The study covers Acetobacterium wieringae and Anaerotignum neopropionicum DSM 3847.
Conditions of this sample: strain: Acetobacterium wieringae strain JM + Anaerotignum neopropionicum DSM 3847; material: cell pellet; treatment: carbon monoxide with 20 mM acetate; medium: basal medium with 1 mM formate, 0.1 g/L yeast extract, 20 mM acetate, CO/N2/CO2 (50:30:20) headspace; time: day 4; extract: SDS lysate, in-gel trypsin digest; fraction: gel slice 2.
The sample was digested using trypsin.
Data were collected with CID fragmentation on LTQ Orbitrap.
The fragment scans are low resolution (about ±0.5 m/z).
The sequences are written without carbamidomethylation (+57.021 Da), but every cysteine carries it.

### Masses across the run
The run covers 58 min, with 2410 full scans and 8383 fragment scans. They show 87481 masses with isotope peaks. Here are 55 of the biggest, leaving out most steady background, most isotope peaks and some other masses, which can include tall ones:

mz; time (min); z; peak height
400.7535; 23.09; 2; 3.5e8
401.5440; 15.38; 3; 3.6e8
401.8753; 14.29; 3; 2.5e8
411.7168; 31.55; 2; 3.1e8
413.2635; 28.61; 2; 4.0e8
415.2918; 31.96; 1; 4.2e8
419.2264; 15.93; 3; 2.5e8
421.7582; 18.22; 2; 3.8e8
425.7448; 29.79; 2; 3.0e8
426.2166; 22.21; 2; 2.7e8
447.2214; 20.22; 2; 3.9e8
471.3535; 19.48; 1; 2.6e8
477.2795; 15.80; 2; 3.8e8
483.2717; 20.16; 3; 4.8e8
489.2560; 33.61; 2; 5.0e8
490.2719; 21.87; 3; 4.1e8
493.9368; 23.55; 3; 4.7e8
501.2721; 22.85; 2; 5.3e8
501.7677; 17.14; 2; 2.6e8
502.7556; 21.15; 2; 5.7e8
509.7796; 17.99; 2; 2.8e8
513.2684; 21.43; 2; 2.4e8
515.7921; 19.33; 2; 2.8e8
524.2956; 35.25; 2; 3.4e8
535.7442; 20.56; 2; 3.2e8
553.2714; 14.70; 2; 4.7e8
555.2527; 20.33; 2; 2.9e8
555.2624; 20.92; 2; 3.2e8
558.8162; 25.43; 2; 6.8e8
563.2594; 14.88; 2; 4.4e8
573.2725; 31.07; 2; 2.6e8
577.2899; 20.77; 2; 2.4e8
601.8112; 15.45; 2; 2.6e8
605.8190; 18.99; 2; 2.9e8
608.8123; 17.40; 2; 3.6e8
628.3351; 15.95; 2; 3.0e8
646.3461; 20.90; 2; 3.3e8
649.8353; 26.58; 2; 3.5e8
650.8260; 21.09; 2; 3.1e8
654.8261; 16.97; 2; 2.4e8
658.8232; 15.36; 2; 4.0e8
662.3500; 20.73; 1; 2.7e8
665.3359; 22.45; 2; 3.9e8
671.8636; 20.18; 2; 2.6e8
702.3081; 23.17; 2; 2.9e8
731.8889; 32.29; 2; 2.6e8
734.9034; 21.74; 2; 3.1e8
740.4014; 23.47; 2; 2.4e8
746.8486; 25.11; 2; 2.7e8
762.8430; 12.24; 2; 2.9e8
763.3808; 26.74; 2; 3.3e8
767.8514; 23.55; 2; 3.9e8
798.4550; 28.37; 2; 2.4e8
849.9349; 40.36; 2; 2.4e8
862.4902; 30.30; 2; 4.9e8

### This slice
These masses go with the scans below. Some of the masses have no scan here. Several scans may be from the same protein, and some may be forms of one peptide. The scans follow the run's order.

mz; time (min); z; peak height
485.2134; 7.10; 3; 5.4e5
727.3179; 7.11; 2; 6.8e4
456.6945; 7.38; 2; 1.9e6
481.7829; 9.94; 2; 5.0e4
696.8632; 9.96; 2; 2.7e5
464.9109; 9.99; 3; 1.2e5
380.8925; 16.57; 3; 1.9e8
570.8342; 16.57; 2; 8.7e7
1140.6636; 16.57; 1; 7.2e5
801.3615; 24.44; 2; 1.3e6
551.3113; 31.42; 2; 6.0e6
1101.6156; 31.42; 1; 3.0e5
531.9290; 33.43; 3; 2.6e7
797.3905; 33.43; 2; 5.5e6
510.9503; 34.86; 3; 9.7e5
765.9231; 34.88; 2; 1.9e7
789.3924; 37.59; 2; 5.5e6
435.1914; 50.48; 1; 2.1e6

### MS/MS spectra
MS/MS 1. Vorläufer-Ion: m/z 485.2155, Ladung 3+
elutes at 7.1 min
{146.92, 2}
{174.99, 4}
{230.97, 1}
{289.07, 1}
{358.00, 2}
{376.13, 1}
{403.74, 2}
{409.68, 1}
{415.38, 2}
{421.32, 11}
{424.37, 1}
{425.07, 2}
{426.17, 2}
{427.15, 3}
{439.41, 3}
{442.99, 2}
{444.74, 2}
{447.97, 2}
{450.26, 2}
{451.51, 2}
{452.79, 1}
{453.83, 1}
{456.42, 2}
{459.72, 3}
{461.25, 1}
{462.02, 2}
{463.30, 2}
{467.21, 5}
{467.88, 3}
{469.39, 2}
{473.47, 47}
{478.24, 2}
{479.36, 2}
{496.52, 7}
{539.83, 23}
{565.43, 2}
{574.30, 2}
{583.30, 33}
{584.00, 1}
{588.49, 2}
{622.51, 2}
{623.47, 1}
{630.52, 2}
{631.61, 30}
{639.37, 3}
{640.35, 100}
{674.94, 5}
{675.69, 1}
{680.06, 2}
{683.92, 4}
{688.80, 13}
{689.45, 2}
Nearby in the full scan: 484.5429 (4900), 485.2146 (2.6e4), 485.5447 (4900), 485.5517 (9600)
Proposed peptide: SSNSSNASSGDRER
Estimated confidence: 0.99
Identified fragments: 421.32 = y12-H2O^3 | 439.41 = y8^2 | 479.36 = p-H2O^3 | 496.52 = y9^2 | 539.83 = y10^2 | 583.30 = y11^2 | 640.35 = y12^2 or b13^2 | 683.92 = y13^2

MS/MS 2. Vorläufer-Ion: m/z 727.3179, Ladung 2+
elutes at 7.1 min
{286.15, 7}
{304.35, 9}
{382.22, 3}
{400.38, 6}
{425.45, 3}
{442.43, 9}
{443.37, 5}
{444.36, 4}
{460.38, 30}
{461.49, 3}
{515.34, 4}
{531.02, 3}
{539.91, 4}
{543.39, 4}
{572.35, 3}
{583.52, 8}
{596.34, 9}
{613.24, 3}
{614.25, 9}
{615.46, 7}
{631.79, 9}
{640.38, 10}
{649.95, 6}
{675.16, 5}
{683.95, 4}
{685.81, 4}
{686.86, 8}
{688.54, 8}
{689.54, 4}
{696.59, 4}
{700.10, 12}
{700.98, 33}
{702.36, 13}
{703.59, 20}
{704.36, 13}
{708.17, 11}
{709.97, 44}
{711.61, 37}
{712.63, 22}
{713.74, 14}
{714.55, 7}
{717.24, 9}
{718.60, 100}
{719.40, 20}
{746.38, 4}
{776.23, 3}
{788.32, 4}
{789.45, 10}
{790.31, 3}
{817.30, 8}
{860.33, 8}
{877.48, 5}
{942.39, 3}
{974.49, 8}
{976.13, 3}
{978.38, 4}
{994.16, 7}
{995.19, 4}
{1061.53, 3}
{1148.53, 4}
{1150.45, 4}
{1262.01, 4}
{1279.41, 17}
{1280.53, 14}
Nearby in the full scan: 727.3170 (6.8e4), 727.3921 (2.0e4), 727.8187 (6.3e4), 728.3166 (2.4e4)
The same neutral mass as scan 1, at another charge and at about the same time. Recurring here: scan 1's y10^2, y11^2 and y13^2.
Proposed peptide: SSNSSNASSGDRER
Estimated confidence: 0.99
Identified fragments: 286.15 = y2-H2O | 304.35 = y2 | 442.43 = y3-H2O | 460.38 = y3 | 461.49 = y3 13C | 539.91 = y10^2 | 583.52 = y11^2 | 614.25 = y5-H2O | 640.38 = y12^2 or b13^2 | 683.95 = y13^2 | 702.36 = y6-NH3 | 717.24 = b8-H2O | 718.60 = p-H2O^2 | 788.32 = y7-H2O | 789.45 = y7-NH3 | 790.31 = y7-NH3 13C | 860.33 = y8-NH3 | 877.48 = y8 | 974.49 = y9-NH3 | 1061.53 = y10-NH3 | 1148.53 = y11-NH3 | 1150.45 = b12 | 1279.41 = b13 or y12

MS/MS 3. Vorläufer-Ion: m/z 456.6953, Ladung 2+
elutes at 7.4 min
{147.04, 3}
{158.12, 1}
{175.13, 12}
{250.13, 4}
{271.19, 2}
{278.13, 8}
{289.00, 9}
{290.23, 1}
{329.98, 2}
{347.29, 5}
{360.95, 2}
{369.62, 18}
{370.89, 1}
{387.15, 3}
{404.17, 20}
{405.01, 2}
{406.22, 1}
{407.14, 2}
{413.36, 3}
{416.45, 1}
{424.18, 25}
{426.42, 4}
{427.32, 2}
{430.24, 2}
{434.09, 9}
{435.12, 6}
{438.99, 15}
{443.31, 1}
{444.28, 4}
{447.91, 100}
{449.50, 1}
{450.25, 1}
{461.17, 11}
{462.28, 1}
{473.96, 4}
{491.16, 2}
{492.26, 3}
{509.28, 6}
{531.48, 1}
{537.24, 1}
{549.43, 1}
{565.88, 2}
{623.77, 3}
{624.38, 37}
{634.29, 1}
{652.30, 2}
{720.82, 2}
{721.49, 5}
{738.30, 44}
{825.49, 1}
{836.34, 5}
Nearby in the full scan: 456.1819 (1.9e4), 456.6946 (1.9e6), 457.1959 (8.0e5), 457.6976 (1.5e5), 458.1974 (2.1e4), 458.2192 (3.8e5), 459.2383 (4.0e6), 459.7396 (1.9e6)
Proposed peptide: SSNYGGGDR
Estimated confidence: 0.99
Identified fragments: 147.04 = a2 | 175.13 = b2 or y1 | 271.19 = b3-H2O | 289.00 = b3 | 347.29 = y3 | 369.62 = y7^2 | 387.15 = y4-NH3 | 404.17 = y4 | 405.01 = y4 13C | 413.36 = y8^2 | 424.18 = a4 | 434.09 = b4-H2O | 444.28 = y5-NH3 | 447.91 = p-H2O^2 | 461.17 = y5 | 462.28 = y5 13C | 492.26 = b5-NH3 | 509.28 = b5 | 624.38 = y6 | 738.30 = y7

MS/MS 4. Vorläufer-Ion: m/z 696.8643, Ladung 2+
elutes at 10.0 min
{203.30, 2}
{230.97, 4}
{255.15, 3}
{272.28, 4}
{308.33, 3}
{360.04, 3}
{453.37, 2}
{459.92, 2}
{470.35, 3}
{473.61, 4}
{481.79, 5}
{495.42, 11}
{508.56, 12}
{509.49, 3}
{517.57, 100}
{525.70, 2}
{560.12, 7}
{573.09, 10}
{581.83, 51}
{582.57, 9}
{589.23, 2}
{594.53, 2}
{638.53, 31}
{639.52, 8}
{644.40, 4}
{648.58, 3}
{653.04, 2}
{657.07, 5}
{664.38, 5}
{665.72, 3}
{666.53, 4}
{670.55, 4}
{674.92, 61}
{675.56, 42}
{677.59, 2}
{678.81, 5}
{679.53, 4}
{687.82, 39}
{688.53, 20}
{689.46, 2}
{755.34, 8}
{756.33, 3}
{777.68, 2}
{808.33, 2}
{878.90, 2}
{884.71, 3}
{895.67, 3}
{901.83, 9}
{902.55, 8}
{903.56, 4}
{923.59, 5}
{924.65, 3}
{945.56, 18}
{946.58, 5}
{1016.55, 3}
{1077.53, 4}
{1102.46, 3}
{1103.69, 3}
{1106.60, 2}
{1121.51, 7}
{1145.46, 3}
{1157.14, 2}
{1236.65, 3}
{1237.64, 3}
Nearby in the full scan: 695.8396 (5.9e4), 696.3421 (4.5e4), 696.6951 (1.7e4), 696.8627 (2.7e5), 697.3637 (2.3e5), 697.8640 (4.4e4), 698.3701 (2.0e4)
Proposed peptide: TEEAPARPAPTPR
Estimated confidence: 0.99
Identified fragments: 203.30 = a2 | 255.15 = y2-NH3 | 272.28 = y2 | 360.04 = b3 | 470.35 = y4 | 508.56 = y10-H2O^2 | 517.57 = y10^2 | 573.09 = y11-H2O^2 | 581.83 = y11^2 | 638.53 = y6 | 639.52 = y6 13C | 687.82 = p-H2O^2 | 755.34 = b7 | 756.33 = b7 13C | 923.59 = b9 | 924.65 = b9 13C | 945.56 = y9-NH3 | 946.58 = y9-NH3 13C | 1016.55 = y10-NH3 | 1103.69 = b11-H2O | 1121.51 = b11

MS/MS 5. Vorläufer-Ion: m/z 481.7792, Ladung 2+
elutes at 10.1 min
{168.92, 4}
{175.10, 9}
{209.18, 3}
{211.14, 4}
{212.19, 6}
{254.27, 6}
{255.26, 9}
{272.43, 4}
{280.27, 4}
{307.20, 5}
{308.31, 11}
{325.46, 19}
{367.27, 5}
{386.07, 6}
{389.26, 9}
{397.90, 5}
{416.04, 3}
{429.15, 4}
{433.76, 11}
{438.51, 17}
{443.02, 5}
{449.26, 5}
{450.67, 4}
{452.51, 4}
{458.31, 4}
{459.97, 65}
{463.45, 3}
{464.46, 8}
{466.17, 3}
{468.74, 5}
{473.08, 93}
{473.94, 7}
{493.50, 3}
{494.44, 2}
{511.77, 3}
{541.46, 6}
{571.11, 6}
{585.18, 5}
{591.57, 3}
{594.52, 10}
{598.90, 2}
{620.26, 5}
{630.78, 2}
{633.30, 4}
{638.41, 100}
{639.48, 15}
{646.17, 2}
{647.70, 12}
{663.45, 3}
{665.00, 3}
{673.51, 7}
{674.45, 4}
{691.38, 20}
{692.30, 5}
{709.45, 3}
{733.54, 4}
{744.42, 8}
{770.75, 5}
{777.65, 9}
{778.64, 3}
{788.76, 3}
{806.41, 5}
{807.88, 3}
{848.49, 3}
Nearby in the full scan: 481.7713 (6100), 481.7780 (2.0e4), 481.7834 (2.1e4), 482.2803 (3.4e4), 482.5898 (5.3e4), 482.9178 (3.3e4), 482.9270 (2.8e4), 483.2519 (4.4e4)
Compared with scan 4, this peptide measures about 430.17 Da lighter. The two peak together, so the shorter may have broken off the longer in the ion source. Recurring here: that scan's y6. Shifted by that mass: scan 4's b7 to 325.46 (b3 here), b11 to 691.38 (b7 here).
Proposed peptide: PARPAPTPR
Estimated confidence: 0.99
Identified fragments: 175.10 = y1 | 254.27 = y2-H2O | 255.26 = y2-NH3 | 307.20 = b3-H2O | 308.31 = b3-NH3 | 325.46 = b3 | 473.08 = p-H2O^2 | 541.46 = y5 | 638.41 = y6 | 639.48 = y6 13C | 673.51 = b7-H2O | 691.38 = b7 | 692.30 = b7 13C | 848.49 = y8-NH3

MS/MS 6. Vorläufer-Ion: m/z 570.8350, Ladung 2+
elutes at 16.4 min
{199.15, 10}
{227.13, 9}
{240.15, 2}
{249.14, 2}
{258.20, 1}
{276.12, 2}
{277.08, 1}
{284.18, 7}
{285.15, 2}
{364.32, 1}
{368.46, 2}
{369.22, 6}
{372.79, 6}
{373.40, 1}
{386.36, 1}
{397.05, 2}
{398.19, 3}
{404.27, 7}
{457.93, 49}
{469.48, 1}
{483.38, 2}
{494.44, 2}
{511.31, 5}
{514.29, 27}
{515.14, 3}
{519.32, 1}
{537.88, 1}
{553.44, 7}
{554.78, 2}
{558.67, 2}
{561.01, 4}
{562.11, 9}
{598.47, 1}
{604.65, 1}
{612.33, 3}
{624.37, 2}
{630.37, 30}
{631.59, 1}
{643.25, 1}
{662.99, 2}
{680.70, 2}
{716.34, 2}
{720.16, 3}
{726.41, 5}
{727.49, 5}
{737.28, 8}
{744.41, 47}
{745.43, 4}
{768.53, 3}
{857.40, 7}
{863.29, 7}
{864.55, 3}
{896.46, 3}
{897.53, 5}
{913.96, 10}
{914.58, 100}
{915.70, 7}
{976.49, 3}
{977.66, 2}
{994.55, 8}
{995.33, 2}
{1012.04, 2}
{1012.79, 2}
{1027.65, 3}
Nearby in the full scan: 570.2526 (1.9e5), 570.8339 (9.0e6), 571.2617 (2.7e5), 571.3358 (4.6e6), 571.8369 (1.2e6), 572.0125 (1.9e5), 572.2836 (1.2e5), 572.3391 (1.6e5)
Proposed peptide: IIGINPEKEK
Estimated confidence: 0.99
Identified fragments: 199.15 = a2 | 227.13 = b2 | 276.12 = y2 | 284.18 = b3 | 369.22 = a4 | 372.79 = y6^2 | 404.27 = y3 | 457.93 = y8^2 | 483.38 = a5 | 511.31 = b5 | 514.29 = y9^2 | 562.11 = p-H2O^2 | 612.33 = y5-H2O | 630.37 = y5 | 726.41 = y6-H2O | 737.28 = b7 | 744.41 = y6 | 745.43 = y6 13C | 857.40 = y7 | 896.46 = y8-H2O | 897.53 = y8-NH3 | 914.58 = y8 | 915.70 = y8 13C | 976.49 = b9-H2O | 994.55 = b9 | 1027.65 = y9

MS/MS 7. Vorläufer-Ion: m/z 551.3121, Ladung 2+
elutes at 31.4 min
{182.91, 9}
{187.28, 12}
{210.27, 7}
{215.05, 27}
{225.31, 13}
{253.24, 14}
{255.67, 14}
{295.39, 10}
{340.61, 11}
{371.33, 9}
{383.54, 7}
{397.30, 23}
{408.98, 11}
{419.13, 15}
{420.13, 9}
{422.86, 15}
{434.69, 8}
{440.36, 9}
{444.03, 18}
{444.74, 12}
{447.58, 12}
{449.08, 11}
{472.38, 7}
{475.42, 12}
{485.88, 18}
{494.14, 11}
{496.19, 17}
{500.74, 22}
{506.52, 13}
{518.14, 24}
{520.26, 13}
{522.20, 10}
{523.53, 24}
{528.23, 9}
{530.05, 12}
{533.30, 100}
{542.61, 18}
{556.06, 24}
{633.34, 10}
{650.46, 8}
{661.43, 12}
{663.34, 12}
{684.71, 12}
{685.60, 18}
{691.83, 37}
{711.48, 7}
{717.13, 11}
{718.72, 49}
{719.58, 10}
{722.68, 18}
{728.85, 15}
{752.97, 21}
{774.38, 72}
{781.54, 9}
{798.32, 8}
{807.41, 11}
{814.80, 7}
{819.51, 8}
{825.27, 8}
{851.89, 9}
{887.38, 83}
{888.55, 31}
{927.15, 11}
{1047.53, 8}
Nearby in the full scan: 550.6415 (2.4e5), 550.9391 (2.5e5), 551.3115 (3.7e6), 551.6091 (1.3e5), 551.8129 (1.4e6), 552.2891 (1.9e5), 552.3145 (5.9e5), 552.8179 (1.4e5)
Proposed peptide: TIILDEIER
Estimated confidence: 0.99
Identified fragments: 215.05 = b2 | 500.74 = y8^2 | 528.23 = y4-H2O or a5 | 556.06 = b5 | 661.43 = y5 | 774.38 = y6 | 798.32 = b7 | 887.38 = y7 | 888.55 = y7 13C

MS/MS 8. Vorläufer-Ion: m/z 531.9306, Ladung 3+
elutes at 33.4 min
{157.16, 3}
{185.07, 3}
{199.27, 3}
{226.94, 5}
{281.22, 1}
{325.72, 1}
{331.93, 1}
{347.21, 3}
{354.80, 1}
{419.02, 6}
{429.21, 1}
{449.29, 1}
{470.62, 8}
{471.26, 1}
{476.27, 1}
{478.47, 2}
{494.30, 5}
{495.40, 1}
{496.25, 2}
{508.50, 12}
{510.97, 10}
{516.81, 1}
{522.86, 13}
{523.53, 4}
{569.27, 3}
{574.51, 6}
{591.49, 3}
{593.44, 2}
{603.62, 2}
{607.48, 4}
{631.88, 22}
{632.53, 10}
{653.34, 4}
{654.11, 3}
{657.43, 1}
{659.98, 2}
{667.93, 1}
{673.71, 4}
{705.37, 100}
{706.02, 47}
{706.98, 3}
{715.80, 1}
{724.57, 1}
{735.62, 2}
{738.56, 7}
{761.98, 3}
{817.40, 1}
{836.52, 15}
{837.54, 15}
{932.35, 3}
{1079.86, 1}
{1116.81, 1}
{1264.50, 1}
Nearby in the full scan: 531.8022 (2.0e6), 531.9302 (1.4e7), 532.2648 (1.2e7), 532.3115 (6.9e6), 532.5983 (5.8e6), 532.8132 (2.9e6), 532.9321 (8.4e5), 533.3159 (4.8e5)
Proposed peptide: ALM(+15.99)DRPWDDFIAK
Estimated confidence: 0.99
Identified fragments: 157.16 = a2 | 185.07 = b2 | 470.62 = y11^3 | 508.50 = y12^3 | 574.51 = y9^2 | 631.88 = y10^2 | 632.53 = b10^2 | 705.37 = y11^2 | 761.98 = y12^2

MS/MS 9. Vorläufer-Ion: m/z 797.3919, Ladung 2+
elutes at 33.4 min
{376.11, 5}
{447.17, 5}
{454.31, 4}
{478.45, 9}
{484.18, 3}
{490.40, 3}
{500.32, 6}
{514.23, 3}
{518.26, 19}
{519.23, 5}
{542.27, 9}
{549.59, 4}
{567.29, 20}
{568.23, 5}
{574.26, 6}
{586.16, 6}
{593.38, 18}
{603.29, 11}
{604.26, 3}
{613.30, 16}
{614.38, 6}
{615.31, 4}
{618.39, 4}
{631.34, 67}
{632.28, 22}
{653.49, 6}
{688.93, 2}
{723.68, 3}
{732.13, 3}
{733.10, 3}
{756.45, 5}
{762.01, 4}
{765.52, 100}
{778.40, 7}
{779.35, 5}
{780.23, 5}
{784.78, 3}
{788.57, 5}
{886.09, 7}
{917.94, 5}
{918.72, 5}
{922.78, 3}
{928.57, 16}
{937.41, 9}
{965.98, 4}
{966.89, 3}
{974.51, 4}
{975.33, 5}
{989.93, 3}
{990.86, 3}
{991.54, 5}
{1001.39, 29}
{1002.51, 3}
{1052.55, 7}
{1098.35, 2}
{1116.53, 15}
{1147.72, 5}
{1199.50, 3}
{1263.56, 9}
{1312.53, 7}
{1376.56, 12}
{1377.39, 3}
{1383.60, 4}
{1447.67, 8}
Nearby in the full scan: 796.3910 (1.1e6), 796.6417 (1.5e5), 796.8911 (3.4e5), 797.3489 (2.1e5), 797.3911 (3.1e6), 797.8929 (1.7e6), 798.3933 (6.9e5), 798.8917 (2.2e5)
Proposed peptide: ALM(+15.99)DRPWDDFIAK
Estimated confidence: 0.99
Identified fragments: 447.17 = b4 | 478.45 = y4 | 574.26 = y9^2 | 586.16 = b5-NH3 | 593.38 = y5 | 603.29 = b5 | 604.26 = b5 13C | 631.34 = y10^2 | 762.01 = y12^2 | 974.51 = y8-NH3 | 991.54 = y8 | 1001.39 = b8 | 1002.51 = b8 13C | 1098.35 = b9-H2O | 1116.53 = b9 | 1147.72 = y9 | 1263.56 = b10 | 1376.56 = b11 | 1377.39 = b11 13C | 1447.67 = b12

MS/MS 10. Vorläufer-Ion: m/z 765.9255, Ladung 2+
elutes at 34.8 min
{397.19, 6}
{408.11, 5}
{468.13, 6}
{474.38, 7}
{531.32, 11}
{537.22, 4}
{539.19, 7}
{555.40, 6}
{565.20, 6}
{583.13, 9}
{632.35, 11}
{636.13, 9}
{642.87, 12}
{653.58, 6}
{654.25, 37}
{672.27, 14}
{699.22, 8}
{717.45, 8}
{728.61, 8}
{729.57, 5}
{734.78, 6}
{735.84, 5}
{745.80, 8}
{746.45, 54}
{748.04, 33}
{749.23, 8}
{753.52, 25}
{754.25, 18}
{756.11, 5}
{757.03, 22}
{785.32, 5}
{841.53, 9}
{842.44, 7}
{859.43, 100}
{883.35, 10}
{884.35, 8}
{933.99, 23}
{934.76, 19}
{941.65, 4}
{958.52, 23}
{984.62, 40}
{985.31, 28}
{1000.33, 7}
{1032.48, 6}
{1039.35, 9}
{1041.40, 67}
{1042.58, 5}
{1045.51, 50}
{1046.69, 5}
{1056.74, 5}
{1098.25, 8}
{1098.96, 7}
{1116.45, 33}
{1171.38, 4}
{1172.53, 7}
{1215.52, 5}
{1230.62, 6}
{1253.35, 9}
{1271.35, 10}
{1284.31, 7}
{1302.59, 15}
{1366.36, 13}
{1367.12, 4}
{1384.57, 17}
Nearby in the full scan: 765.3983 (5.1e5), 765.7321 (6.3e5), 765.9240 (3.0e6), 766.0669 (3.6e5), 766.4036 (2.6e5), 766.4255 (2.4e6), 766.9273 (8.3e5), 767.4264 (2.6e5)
Proposed peptide: VESVASVLNTGDVLK
Estimated confidence: 0.99
Identified fragments: 397.19 = b4-H2O | 468.13 = b5-H2O | 474.38 = y4 | 531.32 = y5 | 555.40 = b6-H2O | 632.35 = y6 | 642.87 = y13-H2O^2 | 654.25 = b7-H2O | 672.27 = b7 | 746.45 = y7 | 757.03 = p-H2O^2 | 785.32 = b8 | 841.53 = y8-H2O | 859.43 = y8 | 958.52 = y9 | 1000.33 = b10 | 1039.35 = b11-H2O | 1045.51 = y10 | 1046.69 = y10 13C | 1116.45 = y11 | 1172.53 = b12 | 1215.52 = y12 | 1271.35 = b13 | 1302.59 = y13 | 1384.57 = b14

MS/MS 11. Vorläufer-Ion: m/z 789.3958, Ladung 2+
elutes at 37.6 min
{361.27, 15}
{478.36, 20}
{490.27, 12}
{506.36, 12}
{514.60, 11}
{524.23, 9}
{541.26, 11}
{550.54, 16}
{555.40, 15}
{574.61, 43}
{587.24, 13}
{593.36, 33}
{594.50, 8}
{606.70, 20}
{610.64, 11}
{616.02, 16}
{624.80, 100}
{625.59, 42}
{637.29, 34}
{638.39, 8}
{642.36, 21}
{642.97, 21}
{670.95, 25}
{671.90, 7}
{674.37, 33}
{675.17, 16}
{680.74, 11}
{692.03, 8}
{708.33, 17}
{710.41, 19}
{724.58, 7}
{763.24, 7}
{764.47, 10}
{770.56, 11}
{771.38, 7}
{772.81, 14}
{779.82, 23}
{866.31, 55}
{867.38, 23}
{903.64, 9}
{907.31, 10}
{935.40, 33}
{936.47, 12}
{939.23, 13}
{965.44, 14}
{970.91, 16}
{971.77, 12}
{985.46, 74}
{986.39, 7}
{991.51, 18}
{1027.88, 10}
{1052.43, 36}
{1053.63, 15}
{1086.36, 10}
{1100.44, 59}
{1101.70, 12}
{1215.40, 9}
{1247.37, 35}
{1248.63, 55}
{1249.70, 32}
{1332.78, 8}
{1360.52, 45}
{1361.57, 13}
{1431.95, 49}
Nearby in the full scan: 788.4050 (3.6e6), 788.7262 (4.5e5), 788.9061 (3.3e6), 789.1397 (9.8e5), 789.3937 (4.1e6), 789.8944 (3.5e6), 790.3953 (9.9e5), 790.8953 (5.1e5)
Compared with scan 9, this peptide measures about 15.99 Da lighter. Recurring here: that scan's y4, y5, y8 and y9^2. Moved by the same mass: scan 9's b5 to 587.24, b8 to 985.46, b9 to 1100.44, b10 to 1247.37, b11 to 1360.52.
Proposed peptide: ALMDRPWDDFIAK
Estimated confidence: 0.99
Identified fragments: 478.36 = y4 | 574.61 = y9^2 | 587.24 = b5 | 593.36 = y5 | 594.50 = y5 13C | 708.33 = y6 | 985.46 = b8 | 986.39 = b8 13C | 991.51 = y8 | 1100.44 = b9 | 1247.37 = b10 | 1332.78 = a11 | 1360.52 = b11 | 1361.57 = b11 13C

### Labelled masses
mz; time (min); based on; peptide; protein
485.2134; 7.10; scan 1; SSNSSNASSGDRER; ispH
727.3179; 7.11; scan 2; SSNSSNASSGDRER; ispH
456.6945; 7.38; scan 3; SSNYGGGDR; ispH
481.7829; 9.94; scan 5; PARPAPTPR; ispH
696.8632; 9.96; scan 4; TEEAPARPAPTPR; ispH
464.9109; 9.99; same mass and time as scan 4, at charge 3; TEEAPARPAPTPR; ispH
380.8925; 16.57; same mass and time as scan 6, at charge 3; IIGINPEKEK; ispH
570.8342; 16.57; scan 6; IIGINPEKEK; ispH
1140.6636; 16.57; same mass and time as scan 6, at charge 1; IIGINPEKEK; ispH
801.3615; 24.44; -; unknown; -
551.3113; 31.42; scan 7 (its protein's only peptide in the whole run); TIILDEIER; L-aspartate oxidase (A0A5D0WNG4) (rests on one peptide)
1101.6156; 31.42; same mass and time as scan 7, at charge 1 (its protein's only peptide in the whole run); TIILDEIER; L-aspartate oxidase (A0A5D0WNG4) (rests on one peptide)
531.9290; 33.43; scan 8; ALM(+15.99)DRPWDDFIAK; ispH
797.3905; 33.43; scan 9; ALM(+15.99)DRPWDDFIAK; ispH
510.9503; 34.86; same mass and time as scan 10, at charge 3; VESVASVLNTGDVLK; ispH
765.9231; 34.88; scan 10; VESVASVLNTGDVLK; ispH
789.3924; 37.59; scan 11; ALMDRPWDDFIAK; ispH
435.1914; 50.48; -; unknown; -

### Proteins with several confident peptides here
- Scans 1, 2, 3, 4, 5, 6, 8, 9, 10 and 11: 7 peptides of 4-hydroxy-3-methylbut-2-enyl diphosphate reductase (ispH, A0A1F2PHE8). These scans cover residues 584-596, 637-651, 654-663 and 671-706 of its 751 residues.